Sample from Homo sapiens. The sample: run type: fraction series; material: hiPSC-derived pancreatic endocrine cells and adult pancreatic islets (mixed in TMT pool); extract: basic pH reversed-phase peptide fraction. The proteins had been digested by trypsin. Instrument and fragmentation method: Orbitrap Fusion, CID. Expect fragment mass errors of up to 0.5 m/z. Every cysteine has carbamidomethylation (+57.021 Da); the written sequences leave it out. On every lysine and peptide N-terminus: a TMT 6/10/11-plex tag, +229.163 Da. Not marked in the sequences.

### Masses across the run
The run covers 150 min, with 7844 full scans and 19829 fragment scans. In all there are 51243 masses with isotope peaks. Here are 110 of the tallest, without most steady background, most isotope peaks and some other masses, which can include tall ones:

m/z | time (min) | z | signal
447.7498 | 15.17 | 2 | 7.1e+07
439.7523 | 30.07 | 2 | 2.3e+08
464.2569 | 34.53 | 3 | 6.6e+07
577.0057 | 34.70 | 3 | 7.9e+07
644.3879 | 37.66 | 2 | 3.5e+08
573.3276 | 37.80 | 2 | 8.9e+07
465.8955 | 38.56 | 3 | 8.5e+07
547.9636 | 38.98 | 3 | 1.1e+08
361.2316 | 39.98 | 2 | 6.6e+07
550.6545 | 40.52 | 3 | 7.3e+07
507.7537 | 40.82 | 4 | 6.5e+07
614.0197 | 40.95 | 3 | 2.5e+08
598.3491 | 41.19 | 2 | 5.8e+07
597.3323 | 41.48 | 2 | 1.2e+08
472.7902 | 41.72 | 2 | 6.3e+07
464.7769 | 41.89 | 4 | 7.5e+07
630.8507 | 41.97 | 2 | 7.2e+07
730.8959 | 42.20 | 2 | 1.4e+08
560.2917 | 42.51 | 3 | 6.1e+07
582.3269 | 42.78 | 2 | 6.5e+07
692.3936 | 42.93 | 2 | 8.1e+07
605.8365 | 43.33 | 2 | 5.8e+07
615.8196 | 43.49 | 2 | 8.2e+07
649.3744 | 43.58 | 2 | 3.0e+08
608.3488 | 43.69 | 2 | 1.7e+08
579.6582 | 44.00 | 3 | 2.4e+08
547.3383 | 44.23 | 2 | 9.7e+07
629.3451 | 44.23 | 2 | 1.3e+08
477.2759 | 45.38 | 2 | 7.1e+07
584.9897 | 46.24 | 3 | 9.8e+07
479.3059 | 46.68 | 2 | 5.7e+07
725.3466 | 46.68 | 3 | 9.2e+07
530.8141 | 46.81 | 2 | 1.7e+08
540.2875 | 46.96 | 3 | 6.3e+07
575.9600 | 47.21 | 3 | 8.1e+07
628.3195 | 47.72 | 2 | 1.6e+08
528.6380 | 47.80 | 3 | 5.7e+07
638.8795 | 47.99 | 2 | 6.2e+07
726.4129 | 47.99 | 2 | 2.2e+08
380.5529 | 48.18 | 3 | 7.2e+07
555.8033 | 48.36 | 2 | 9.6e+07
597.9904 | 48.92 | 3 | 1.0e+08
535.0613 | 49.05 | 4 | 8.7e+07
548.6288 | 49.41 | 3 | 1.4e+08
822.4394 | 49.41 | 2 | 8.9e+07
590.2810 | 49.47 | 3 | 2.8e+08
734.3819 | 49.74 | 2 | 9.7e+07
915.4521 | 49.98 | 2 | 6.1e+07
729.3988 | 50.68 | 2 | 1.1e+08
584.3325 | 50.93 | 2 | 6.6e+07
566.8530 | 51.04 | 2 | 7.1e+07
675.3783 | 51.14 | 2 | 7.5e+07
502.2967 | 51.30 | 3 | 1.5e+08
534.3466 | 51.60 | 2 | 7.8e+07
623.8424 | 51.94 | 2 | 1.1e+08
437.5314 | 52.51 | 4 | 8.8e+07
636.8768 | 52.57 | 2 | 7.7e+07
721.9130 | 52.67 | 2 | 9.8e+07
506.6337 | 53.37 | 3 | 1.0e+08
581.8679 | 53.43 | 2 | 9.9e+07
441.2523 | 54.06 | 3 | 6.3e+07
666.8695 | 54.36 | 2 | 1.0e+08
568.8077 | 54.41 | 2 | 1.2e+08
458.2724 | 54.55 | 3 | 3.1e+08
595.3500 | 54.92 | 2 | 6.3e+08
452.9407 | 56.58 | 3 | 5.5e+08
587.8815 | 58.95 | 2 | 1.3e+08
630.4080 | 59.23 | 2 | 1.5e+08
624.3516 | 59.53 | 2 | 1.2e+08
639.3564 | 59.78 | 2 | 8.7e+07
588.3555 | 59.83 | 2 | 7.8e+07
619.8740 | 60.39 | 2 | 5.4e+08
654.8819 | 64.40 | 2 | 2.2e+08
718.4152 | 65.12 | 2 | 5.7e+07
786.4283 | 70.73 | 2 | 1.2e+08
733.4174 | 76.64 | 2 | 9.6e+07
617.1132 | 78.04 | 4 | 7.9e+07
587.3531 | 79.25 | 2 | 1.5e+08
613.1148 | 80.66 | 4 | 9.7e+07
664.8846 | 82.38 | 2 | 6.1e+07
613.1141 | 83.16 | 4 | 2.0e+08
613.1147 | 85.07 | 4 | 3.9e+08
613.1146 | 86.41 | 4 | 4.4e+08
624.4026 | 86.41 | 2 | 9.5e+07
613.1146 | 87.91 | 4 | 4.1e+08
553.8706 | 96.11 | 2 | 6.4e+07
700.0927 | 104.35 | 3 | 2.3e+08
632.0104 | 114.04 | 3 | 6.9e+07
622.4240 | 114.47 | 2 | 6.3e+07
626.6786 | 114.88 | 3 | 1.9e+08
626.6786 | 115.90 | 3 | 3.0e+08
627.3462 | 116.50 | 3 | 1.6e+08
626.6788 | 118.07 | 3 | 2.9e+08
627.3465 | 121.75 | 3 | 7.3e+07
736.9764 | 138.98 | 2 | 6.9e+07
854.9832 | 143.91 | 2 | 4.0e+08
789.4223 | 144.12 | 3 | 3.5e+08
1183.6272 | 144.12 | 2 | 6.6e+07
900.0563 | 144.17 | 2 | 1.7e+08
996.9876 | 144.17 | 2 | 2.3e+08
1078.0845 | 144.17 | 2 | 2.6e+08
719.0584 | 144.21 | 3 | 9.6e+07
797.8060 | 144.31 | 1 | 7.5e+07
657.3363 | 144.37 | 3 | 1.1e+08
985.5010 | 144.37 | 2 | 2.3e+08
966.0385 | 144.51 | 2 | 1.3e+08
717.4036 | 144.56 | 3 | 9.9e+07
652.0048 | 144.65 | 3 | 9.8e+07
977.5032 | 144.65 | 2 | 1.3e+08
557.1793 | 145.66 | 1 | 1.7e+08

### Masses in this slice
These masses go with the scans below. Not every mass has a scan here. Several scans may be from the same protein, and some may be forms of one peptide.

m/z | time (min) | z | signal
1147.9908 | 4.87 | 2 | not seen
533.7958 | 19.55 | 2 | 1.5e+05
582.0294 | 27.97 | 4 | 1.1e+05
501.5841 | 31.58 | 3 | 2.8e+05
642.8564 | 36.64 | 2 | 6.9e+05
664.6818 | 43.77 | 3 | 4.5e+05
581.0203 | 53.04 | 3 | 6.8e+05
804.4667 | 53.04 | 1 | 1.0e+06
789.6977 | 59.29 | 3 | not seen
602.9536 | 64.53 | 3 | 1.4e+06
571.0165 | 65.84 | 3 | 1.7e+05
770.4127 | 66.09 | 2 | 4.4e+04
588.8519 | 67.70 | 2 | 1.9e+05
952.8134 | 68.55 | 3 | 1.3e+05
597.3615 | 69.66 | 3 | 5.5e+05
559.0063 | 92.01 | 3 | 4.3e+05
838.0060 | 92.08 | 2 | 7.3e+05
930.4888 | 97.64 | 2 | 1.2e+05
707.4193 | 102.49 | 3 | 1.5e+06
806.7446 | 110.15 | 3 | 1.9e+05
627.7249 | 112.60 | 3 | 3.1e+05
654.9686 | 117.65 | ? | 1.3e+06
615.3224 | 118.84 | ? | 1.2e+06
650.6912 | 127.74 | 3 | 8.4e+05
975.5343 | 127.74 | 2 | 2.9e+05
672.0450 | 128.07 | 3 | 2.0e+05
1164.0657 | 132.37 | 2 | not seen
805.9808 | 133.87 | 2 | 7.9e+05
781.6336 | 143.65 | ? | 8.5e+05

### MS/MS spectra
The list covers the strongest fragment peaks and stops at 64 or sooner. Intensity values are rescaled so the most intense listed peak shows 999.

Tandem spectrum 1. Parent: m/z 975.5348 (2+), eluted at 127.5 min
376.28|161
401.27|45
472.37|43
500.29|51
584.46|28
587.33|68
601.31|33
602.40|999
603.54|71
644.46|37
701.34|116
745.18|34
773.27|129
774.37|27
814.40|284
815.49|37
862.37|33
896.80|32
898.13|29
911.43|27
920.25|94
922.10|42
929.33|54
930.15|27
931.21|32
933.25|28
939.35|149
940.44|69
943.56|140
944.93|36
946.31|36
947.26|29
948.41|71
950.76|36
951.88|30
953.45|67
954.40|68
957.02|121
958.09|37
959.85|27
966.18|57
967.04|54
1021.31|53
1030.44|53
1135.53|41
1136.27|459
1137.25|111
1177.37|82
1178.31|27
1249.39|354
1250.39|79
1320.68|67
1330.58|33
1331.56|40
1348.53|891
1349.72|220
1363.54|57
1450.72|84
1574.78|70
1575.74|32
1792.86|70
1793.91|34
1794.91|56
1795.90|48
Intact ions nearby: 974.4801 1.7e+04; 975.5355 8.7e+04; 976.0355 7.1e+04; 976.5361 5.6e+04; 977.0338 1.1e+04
Labelled peaks: y_3 (602.40), b_11 (1348.53), b_9 (1136.27), b_10 (1249.39), y_5 (814.40), b_11 isotope (1349.72), y_1 (376.28), b_6 (773.27), y_4 (701.34), b_9 isotope (1137.25), b_7 (920.25), y_11 (1450.72), y_8 (1177.37), b_10 isotope (1250.39), y_3 isotope (603.54), b_13 (1574.78), b_4 (587.33), a_11 (1320.68), y_10 (1363.54), y_6 (929.33), b_8 (1021.31), y_7 (1030.44), b_3 (500.29), b_2 (401.27), a_3 (472.37), b_11-NH3 (1331.56), y_5 isotope (815.49), a_6 (745.18), b_11-H2O (1330.58), b_13 isotope (1575.74), y_6 isotope (930.15), y_8 isotope (1178.31), y_6-H2O (911.43), b_6 isotope (774.37)
First choice: GNVSGEFTDLVPEK [very strong]

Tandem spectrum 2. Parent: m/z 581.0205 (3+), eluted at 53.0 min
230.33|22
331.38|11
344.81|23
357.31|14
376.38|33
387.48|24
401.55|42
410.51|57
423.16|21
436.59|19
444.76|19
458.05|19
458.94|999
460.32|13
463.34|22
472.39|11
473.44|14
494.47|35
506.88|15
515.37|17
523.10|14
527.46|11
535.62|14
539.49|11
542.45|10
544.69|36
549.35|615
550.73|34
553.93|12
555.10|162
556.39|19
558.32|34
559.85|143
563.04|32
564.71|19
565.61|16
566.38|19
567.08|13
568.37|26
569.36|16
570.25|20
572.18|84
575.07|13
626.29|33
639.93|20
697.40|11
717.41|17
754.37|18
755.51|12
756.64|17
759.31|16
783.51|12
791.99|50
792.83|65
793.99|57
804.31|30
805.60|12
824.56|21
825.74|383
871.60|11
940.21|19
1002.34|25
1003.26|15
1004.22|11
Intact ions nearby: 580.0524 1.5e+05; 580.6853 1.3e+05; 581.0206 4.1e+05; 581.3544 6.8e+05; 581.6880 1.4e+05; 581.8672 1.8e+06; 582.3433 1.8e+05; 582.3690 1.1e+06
Labelled peaks: b_4++ (458.94), b_7-H2O++ (549.35), y_6 (825.74), b_3++ (401.55), b_5++ (494.47), b_7++ (558.32), y_3 (626.29), y_1 (376.38), b_2++ (344.81), y_2 (463.34), b_8++ (639.93)
First choice: KTLN[+0.9840]AGAYSK [very strong]

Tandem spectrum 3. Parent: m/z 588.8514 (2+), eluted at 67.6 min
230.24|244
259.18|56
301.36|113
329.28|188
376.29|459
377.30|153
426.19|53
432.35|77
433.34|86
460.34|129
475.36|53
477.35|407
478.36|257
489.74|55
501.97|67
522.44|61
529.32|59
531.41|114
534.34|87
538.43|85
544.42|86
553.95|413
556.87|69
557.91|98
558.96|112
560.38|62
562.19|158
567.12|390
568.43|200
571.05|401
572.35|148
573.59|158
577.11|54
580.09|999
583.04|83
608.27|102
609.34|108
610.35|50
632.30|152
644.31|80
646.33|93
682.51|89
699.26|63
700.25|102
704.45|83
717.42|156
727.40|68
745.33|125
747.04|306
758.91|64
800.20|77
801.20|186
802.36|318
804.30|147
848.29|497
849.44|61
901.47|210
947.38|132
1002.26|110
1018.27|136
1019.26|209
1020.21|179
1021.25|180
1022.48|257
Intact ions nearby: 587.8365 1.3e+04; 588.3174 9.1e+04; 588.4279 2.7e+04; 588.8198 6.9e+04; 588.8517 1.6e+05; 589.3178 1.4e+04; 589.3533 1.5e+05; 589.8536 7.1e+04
Labelled peaks: parent-H2O++ (580.09), y_8 (848.29), b_6 (802.36), b_7 (901.47), b_1 (329.28), y_7 (717.42), b_4 (632.30), b_2 (460.34), b_5 (745.33), b_3 (531.41), y_6 (646.33), b_5-H2O (727.40), y_7-H2O (699.26), y_8 isotope (849.44), y_2-NH3 (259.18)
First choice: VMATIGVTR [very strong]

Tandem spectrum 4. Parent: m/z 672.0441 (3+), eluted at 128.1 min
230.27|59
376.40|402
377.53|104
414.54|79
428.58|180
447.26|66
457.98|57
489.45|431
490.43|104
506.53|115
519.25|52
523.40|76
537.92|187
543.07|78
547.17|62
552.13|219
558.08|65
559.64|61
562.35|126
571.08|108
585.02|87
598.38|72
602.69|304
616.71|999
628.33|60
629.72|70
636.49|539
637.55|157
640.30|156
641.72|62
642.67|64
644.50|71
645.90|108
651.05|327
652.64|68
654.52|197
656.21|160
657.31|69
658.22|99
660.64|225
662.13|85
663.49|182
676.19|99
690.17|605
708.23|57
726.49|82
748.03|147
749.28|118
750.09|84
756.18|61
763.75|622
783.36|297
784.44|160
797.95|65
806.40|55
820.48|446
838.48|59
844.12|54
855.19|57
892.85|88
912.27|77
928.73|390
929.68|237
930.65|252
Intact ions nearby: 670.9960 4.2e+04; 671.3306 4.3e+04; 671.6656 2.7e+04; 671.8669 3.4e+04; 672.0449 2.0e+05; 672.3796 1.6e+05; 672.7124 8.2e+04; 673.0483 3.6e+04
Labelled peaks: b_8++ (616.71), b_10++ (763.75), b_9++ (690.17), y_3 (636.49), y_2 (489.45), y_1 (376.40), y_4 (783.36), b_7++ (552.13), b_5++ (428.58), y_4 isotope (784.44), y_3 isotope (637.55), y_2 isotope (490.43), y_1 isotope (377.53), b_4 (726.49), b_3 (598.38), b_5-NH3 (838.48)
First choice: RVLQESCEFFLK [very strong]

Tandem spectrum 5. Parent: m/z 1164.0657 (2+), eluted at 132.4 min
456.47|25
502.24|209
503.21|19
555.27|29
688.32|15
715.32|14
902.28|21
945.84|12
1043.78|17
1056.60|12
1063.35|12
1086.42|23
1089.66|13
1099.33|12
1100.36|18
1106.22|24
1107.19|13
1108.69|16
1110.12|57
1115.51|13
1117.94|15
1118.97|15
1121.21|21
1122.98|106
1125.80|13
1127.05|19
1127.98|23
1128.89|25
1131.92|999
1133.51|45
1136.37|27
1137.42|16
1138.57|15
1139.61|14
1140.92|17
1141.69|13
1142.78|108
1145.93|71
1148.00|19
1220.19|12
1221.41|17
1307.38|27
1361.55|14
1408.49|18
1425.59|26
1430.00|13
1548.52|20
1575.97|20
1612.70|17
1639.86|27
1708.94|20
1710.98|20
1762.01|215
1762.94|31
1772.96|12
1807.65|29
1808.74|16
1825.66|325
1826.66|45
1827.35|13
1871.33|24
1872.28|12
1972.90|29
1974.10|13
Labelled peaks: b_15 (1825.66), y_4 (502.24), b_15 isotope (1826.66), b_3 (555.27), b_15-H2O (1807.65), y_12 (1307.38), b_13 (1639.86), b_11 (1425.59), y_10 (1106.22), y_8 (902.28), y_4 isotope (503.21), y_10 isotope (1107.19)
First choice: LIVCGM[+15.9949]TSNGFTIADPDDR [very strong]

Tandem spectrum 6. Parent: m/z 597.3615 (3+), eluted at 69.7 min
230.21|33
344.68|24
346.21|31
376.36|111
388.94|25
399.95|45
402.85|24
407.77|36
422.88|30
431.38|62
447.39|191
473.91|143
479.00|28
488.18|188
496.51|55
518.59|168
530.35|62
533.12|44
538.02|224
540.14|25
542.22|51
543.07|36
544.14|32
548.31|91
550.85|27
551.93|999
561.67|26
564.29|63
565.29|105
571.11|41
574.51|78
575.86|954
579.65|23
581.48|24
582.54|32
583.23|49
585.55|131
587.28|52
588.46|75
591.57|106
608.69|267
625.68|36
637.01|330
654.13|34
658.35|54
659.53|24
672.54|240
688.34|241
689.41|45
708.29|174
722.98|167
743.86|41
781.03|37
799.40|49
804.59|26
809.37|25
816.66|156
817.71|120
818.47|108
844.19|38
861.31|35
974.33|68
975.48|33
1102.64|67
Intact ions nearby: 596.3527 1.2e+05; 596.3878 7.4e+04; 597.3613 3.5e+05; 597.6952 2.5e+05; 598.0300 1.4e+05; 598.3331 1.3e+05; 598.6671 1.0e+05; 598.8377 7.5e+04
Labelled peaks: b_8++ (551.93), y_4 (575.86), b_10++ (637.01), b_9++ (608.69), y_5 (688.34), b_11++ (672.54), y_2 (447.39), b_7++ (488.18), b_12++ (708.29), y_3 (518.59), y_6 (816.66), y_1 (376.36), parent-H2O+++ (591.57), b_8 (1102.64), b_6++ (431.38), y_5 isotope (689.41), b_5 (804.59)
First choice: RSPYAGLQLGAAK [very strong]

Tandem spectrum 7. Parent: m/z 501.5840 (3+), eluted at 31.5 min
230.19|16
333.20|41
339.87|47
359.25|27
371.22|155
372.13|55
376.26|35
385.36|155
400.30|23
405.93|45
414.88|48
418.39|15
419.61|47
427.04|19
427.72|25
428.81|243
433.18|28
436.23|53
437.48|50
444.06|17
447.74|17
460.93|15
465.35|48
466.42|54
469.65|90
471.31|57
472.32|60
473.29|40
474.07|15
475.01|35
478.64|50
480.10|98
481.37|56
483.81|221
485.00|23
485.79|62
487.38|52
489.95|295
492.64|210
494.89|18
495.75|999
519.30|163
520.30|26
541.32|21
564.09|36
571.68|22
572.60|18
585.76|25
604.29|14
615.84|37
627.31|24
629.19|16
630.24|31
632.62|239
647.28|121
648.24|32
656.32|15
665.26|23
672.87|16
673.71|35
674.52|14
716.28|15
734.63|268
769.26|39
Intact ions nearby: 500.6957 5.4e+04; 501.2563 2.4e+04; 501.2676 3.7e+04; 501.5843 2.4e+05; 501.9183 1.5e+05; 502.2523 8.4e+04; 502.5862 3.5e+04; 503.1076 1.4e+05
Labelled peaks: parent-H2O+++ (495.75), b_5++ (428.81), b_6-H2O++ (483.81), b_6++ (492.64), y_4 (519.30), b_4++ (385.36), y_5 (647.28), b_2 (472.32), y_7++ (436.23), y_3 (333.20), y_5 isotope (648.24), b_1 (359.25), y_4 isotope (520.30)
First choice: EICHSQWTGR [very strong]

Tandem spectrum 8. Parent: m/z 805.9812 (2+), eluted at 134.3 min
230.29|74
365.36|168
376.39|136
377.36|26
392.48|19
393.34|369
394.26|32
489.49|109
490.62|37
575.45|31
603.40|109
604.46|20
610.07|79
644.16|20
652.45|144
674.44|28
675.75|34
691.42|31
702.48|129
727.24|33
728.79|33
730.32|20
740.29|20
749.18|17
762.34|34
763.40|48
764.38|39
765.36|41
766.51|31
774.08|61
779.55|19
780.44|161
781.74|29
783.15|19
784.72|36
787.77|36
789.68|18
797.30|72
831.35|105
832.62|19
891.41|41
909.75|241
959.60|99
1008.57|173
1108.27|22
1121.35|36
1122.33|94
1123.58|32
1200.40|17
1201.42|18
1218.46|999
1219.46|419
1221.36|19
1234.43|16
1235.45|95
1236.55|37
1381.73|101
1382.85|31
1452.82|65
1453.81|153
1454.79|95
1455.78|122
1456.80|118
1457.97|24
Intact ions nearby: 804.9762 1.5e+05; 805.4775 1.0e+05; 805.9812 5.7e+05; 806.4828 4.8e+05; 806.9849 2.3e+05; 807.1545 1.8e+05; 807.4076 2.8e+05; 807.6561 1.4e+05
Labelled peaks: y_8 (1218.46), y_8 isotope (1219.46), b_1 (393.34), y_5 (909.75), y_6 (1008.57), a_1 (365.36), y_4 (780.44), y_3 (652.45), y_1 (376.39), b_4 (702.48), y_2 (489.49), b_3 (603.40), b_5 (831.35), b_6 (959.60), b_8 (1235.45), b_7 (1122.33), y_8++ (610.07), y_4-NH3 (763.40), y_5-H2O (891.41), y_2 isotope (490.62), b_8 isotope (1236.55), b_1 isotope (394.26), a_3 (575.45), a_4 (674.44), y_1 isotope (377.36), b_3 isotope (604.46)
First choice: YPIVEQYLK [very strong]

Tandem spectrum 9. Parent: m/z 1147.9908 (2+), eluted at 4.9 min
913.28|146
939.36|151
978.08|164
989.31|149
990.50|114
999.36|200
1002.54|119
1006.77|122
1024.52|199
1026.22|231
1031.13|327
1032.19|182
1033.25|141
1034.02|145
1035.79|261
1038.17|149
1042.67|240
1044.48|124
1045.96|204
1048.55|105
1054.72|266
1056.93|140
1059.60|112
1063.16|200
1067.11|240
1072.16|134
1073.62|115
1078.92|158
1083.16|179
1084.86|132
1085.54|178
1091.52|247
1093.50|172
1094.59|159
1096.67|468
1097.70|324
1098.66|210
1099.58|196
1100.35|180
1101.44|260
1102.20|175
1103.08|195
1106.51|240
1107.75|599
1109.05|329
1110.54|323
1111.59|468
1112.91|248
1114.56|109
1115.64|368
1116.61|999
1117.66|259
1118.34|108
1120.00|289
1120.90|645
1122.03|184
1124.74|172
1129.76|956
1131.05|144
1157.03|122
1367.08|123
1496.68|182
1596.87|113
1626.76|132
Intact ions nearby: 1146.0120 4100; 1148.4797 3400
Labelled peaks: none made
First choice: none found

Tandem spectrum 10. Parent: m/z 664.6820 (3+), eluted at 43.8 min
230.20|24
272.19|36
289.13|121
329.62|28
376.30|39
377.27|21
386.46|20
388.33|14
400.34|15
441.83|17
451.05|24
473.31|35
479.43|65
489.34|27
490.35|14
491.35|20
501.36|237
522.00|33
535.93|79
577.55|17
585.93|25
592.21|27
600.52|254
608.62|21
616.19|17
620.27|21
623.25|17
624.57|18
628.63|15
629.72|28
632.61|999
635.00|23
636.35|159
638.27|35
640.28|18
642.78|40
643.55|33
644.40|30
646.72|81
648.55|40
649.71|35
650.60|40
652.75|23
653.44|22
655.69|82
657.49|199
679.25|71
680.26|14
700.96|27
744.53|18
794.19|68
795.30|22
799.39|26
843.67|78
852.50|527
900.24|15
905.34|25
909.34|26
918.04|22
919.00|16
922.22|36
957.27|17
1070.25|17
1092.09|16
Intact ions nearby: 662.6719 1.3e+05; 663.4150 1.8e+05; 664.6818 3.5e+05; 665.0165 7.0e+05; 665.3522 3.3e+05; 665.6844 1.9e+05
Labelled peaks: b_14++ (852.50), b_10++ (657.49), y_2 (289.13), b_8++ (535.93), y_6 (679.25), y_7 (794.19), y_2-NH3 (272.19), b_2 (473.31), y_5 (592.21), b_11++ (700.96), b_5 (799.39), b_15++ (909.34), y_8-NH3 (905.34), y_7 isotope (795.30), y_6 isotope (680.26)
First choice: RSNVLTGLQDSSTDNR [very strong]

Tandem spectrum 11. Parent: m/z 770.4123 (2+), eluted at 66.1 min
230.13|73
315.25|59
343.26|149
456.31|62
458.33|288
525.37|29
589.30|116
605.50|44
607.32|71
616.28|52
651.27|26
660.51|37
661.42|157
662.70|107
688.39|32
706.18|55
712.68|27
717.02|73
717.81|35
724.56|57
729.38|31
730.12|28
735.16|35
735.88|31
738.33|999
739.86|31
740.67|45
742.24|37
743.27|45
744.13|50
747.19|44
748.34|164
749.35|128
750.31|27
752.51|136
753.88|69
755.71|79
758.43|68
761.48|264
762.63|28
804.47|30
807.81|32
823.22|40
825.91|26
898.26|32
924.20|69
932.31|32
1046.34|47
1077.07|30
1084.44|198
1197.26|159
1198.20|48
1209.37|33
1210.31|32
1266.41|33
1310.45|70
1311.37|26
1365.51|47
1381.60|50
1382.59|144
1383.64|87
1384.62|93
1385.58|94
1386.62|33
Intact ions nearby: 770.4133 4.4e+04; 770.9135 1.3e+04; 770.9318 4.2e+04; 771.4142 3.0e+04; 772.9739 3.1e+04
Labelled peaks: parent-H2O++ (761.48), y_9 (1084.44), y_10 (1197.26), b_1 (343.26), y_8 (924.20), b_2 (456.31), a_1 (315.25), b_3 (616.28), y_10 isotope (1198.20), b_10 (1365.51), b_7 (1046.34), y_7 (823.22), b_9 (1266.41), b_8 (1209.37), b_6 (932.31), b_8 isotope (1210.31), b_5 (804.47)
First choice: LLCTSQNYGVR [very strong]

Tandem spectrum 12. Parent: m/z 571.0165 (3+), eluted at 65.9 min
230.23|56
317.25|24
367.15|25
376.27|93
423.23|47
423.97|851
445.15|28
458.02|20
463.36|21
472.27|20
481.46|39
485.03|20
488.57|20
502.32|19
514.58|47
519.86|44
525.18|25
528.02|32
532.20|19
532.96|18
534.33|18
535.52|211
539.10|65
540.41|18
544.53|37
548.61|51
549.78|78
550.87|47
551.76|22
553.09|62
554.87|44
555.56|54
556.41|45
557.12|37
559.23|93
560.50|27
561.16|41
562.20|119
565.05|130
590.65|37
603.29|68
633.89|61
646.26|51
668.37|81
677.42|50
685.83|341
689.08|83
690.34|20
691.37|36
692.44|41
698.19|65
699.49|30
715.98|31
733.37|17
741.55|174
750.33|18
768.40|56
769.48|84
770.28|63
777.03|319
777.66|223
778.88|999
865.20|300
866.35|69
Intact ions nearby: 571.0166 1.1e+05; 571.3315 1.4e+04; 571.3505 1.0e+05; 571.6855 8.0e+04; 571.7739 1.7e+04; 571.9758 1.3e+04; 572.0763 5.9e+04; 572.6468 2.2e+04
Labelled peaks: y_3++ (423.97), b_6 (865.20), parent-H2O+++ (565.05), y_1 (376.27), y_8-H2O++ (689.08), b_8++ (668.37), b_6 isotope (866.35), b_4 (603.29), y_7++ (633.89), y_5++ (554.87), b_2 (445.15), b_1 (317.25), b_5 (750.33)
First choice: SQSAFDLKK [very strong]

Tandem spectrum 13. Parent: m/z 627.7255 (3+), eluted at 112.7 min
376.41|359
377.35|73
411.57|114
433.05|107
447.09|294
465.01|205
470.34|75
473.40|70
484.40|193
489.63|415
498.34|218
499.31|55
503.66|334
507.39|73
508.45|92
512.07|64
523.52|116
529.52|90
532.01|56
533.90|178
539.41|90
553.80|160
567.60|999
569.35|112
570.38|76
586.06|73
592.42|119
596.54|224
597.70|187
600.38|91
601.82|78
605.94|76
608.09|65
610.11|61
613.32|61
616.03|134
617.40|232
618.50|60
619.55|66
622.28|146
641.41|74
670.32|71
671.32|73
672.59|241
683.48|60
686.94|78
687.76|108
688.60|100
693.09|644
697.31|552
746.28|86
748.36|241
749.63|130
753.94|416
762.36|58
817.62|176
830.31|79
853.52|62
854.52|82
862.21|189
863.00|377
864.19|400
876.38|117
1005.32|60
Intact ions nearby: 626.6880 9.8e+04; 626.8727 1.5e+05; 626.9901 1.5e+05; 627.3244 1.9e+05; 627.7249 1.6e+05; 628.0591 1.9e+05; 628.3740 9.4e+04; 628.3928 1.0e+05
Labelled peaks: b_6++ (567.60), b_8++ (697.31), b_9++ (753.94), y_2 (489.63), y_1 (376.41), b_5++ (503.66), b_4++ (447.09), y_4 (748.36), y_3 (617.40), y_5 (876.38), b_3++ (411.57), y_3-NH3 (600.38), y_1 isotope (377.35), y_3 isotope (618.50)
First choice: KFSAIQMQLK [very strong]

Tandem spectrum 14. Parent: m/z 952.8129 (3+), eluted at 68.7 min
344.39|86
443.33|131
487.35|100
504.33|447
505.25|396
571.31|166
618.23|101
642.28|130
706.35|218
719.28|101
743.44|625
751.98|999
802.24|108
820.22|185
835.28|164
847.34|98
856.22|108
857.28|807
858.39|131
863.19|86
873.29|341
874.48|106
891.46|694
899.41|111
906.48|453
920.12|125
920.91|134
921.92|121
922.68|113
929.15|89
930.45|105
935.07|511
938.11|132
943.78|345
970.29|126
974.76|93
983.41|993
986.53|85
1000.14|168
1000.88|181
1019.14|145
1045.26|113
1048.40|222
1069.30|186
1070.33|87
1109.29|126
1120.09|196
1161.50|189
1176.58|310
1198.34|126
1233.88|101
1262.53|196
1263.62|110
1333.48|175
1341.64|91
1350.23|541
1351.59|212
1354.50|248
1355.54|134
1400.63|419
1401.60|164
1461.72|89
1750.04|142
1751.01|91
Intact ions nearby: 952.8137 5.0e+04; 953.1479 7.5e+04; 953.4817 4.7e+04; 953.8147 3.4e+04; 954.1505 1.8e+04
Labelled peaks: y_10++ (751.98), y_15++ (983.41), y_7 (857.28), b_6 (891.46), y_14++ (935.07), y_13++ (906.48), b_6-H2O (873.29), y_19++ (1176.58), b_11 (1354.50), y_18++ (1120.09), b_17++ (1161.50), y_17++ (1069.30), b_5 (820.22), b_14++ (1000.88), y_16++ (1019.14), b_11 isotope (1355.54), y_7 isotope (858.39), b_7-H2O (970.29), b_8 (1045.26), b_5-H2O (802.24), b_6-H2O isotope (874.48), b_3 (618.23), b_4 (719.28), y_20++ (1233.88), b_20++ (1341.64)
First choice: CDITTAPGPPDQCKPPQVTCR [very strong]

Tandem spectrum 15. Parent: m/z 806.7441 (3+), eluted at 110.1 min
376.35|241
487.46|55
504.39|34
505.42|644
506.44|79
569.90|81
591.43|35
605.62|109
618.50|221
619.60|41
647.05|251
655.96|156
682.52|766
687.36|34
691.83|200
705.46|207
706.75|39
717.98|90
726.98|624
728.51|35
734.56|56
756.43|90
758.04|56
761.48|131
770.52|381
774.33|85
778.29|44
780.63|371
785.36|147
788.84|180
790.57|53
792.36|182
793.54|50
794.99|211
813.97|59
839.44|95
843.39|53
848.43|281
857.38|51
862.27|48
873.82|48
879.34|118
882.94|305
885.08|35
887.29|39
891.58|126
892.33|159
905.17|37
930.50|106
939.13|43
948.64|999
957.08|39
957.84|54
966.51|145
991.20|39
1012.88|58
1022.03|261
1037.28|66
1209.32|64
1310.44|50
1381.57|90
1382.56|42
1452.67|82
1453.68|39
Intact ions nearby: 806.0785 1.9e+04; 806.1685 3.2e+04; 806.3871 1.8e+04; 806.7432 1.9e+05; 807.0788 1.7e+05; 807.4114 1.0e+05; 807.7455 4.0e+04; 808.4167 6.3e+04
Labelled peaks: b_16-H2O++ or y_7-H2O (948.64), b_10-H2O++ (682.52), y_2 (505.42), b_11++ (726.98), b_12++ (770.52), b_14-H2O++ (848.43), b_17++ (1022.03), b_9-H2O++ (647.05), y_1 (376.35), y_3 (618.50), y_4 (705.46), y_5 (792.36), b_9++ (655.96), y_7 (966.51), b_12-H2O++ (761.48), y_6 (879.34), b_11-H2O++ (717.98), b_10 (1381.57), b_11 (1452.67), b_7++ (569.90), y_2 isotope (506.44), b_13++ (813.97), b_4 (734.56), b_14++ (857.38), y_5 isotope (793.54), b_10 isotope (1382.56), y_3 isotope (619.60), b_11 isotope (1453.68)
First choice: LDFEQEM[+15.9949]ATAASSSSLEK [very strong]

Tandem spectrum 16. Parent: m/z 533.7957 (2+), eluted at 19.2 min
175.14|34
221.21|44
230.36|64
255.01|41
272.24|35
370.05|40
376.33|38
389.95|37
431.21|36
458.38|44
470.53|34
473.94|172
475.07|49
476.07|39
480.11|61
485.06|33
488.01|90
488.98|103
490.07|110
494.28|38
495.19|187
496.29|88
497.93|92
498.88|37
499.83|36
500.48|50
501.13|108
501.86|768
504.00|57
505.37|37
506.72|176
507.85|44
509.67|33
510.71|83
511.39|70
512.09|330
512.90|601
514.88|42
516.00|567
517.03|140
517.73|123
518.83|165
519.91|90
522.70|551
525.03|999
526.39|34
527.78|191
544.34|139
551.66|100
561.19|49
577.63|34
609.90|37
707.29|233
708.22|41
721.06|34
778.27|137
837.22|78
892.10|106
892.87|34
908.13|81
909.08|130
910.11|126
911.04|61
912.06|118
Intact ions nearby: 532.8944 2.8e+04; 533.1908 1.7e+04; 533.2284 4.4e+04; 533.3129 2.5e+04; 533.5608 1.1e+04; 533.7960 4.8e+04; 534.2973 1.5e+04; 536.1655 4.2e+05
Labelled peaks: parent-H2O++ (525.03), b_5 (707.29), b_4 (544.34), b_6 (778.27), b_5 isotope (708.22), b_3 (431.21), y_1 (175.14)
First choice: GSGLYANR [strong]

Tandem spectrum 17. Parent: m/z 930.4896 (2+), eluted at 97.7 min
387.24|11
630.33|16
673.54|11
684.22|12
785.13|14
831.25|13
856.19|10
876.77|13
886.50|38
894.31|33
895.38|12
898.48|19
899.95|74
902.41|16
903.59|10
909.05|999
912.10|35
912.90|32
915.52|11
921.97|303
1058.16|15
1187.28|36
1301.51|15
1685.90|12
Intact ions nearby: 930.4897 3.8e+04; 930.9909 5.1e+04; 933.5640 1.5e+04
Labelled peaks: b_6 (886.50), b_9 (1187.28), y_3 (387.24)
First choice: GYSFTTTAER[+0.9840]EIVR [moderate]

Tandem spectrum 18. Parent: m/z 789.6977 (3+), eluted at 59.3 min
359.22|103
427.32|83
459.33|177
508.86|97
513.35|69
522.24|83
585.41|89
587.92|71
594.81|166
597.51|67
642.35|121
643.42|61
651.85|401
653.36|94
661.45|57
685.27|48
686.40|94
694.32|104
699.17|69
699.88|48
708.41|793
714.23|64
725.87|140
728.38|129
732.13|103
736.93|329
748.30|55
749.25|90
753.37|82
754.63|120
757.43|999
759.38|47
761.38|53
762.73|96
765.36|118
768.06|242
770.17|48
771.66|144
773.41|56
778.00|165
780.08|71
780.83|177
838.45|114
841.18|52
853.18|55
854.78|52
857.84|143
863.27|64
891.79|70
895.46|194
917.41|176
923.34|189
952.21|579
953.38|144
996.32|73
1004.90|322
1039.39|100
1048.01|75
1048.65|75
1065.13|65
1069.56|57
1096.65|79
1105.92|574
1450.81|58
Labelled peaks: b_12++ (708.41), y_9 (952.21), b_11++ (651.85), b_13++ (736.93), b_18++ (1004.90), y_8 (895.46), b_17++ (923.34), b_10++ (594.81), y_9 isotope (953.38), b_16++ (857.84), b_4 (642.35), b_14++ (765.36), y_7 (838.45), y_3 (359.22), b_19-H2O++ (1039.39), b_8++ (508.86), y_5 (653.36), b_3 (585.41), y_4 (522.24), b_7++ (427.32), y_18++ (891.79), b_4 isotope (643.42)
First choice: HSMGPGGYGDNLGGGQMYSPR [very strong]

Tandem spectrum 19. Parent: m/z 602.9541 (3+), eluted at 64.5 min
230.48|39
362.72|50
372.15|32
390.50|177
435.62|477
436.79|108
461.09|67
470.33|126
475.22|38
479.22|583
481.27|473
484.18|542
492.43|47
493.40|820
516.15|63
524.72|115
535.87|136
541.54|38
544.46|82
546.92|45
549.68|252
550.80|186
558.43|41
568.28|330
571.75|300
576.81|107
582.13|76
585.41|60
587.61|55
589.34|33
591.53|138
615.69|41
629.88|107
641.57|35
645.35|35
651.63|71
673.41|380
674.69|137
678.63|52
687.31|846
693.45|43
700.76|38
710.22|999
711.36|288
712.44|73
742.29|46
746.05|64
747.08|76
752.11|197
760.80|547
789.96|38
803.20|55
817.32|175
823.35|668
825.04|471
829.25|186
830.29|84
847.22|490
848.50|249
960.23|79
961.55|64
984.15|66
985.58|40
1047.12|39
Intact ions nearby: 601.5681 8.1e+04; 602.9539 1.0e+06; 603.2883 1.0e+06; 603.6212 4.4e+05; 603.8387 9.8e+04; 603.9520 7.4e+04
Labelled peaks: y_6 (823.35), b_11++ (760.80), b_7-H2O++ (484.18), y_3 (435.62), b_4 (673.41), b_8++ (549.68), b_1 (390.50), b_12++ (817.32), y_8++ (524.72), y_3 isotope (436.79), b_3 (544.46), y_5-NH3 (693.45)
First choice: CPGESSHICDFIR [very strong]

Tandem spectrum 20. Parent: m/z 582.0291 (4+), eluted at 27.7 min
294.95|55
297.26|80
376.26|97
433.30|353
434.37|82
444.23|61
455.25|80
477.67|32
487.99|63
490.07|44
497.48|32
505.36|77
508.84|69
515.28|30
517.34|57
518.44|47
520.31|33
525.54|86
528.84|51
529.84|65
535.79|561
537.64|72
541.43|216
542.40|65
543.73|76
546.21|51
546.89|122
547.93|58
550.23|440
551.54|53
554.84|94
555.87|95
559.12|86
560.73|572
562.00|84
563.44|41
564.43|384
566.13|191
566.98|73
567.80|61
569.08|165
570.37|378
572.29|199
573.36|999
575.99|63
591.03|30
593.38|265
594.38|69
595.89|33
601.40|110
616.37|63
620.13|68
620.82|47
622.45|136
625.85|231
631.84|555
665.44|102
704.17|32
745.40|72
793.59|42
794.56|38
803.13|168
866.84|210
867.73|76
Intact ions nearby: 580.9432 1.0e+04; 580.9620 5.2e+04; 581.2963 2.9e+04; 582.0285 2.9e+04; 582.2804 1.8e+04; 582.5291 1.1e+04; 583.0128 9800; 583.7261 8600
Labelled peaks: b_11+++ (535.79), b_13+++ (631.84), y_2 (433.30), y_3 (593.38), b_12++ (866.84), b_11++ (803.13), b_9++ (665.44), y_1 (376.26), y_2 isotope (434.37), y_3++ (297.26), b_6++ (455.25), b_10++ (745.40), y_3 isotope (594.38)
First choice: VHTGERPYCCDQCGK [very strong]

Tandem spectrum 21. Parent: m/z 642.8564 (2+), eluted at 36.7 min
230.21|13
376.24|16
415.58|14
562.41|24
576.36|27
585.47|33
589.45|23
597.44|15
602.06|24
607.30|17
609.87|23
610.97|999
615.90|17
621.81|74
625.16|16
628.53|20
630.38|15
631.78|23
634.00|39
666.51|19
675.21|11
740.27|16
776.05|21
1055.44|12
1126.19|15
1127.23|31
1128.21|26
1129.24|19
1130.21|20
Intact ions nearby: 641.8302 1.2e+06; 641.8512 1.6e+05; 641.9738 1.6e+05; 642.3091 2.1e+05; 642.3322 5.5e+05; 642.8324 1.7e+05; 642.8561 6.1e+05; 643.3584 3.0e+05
Labelled peaks: parent-H2O++ (634.00), y_1 (376.24)
First choice: ATLCSM[+15.9949]K [strong]

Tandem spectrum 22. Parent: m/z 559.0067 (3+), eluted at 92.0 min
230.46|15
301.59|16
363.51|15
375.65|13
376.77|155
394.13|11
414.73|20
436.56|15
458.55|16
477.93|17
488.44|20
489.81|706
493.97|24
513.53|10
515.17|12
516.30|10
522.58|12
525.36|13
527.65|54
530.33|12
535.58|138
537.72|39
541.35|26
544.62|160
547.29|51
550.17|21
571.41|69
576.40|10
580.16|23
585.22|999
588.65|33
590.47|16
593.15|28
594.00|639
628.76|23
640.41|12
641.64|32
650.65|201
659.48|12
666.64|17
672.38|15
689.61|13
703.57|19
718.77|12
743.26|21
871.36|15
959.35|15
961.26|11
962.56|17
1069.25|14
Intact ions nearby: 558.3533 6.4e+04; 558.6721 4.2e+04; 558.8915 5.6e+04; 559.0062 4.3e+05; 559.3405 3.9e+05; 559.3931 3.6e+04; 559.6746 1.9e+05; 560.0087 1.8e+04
Labelled peaks: b_9-H2O++ (585.22), y_2 (489.81), b_9++ (594.00), b_10++ (650.65), b_8++ (544.62), y_1 (376.77), b_8-H2O++ (535.58), b_3 (571.41), y_3 (588.65), b_10-H2O++ (641.64)
First choice: EVITAQDTVIK [very strong]

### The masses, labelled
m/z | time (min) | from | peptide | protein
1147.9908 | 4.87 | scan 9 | unknown | -
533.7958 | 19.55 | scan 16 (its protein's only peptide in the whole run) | GSGLYANR | P2RX3 (rests on one peptide)
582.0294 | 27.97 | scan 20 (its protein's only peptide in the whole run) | VHTGERPYCCDQCGK | GZF1 (rests on one peptide)
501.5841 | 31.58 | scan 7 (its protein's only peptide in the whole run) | EICHSQWTGR | THAP12 (rests on one peptide)
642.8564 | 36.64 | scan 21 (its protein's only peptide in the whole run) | ATLCSM[+15.9949]K | APC (rests on one peptide)
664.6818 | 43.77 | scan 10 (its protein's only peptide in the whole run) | RSNVLTGLQDSSTDNR | CBX4 (rests on one peptide)
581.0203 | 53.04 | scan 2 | KTLN[+0.9840]AGAYSK | PPT1
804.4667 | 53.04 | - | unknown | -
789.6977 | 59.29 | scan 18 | HSMGPGGYGDNLGGGQMYSPR | PBX2
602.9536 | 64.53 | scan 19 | CPGESSHICDFIR | PPT1
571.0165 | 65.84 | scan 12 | SQSAFDLKK | SMC2
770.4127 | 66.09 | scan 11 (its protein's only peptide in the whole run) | LLCTSQNYGVR | RNFT2 (rests on one peptide)
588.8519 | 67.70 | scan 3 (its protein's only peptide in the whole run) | VMATIGVTR | PPM1H (or a close relative) (rests on one peptide)
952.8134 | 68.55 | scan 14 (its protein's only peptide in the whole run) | CDITTAPGPPDQCKPPQVTCR | FNDC3A (rests on one peptide)
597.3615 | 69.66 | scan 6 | RSPYAGLQLGAAK | TRIM29
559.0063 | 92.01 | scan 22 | EVITAQDTVIK | SMC2
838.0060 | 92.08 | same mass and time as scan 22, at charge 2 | EVITAQDTVIK | SMC2
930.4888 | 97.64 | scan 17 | GYSFTTTAER[+0.9840]EIVR (uncertain) | ACTB (or a close relative), if the peptide is right
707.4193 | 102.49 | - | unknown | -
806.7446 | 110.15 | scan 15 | LDFEQEM[+15.9949]ATAASSSSLEK | ACTB (or a close relative)
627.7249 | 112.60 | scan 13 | KFSAIQMQLK | PBX2 (or a close relative)
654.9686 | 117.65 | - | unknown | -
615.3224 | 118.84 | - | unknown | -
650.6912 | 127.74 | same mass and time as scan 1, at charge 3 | GNVSGEFTDLVPEK | AHSA1
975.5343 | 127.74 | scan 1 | GNVSGEFTDLVPEK | AHSA1
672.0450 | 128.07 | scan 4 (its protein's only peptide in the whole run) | RVLQESCEFFLK | FZD6 (rests on one peptide)
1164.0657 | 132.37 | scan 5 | LIVCGM[+15.9949]TSNGFTIADPDDR | RO60
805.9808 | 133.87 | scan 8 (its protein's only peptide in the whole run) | YPIVEQYLK | PANX1 (rests on one peptide)
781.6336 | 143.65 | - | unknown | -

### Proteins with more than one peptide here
- Scans 2 and 19: 2 peptides of Palmitoyl-protein thioesterase 1 (PPT1, P50897). These scans cover residues 152-174 of its 306 residues.
- Scans 12 and 22: 2 peptides of Structural maintenance of chromosomes protein 2 (SMC2, O95347). These scans cover residues 313-321 and 880-890 of its 1197 residues.
- Scans 13 and 18: 2 peptides of Pre-B-cell leukemia transcription factor 2 (PBX2, P40425). These scans cover residues 218-227 and 377-397 of its 430 residues. 1 of the peptides could also come from a close relative.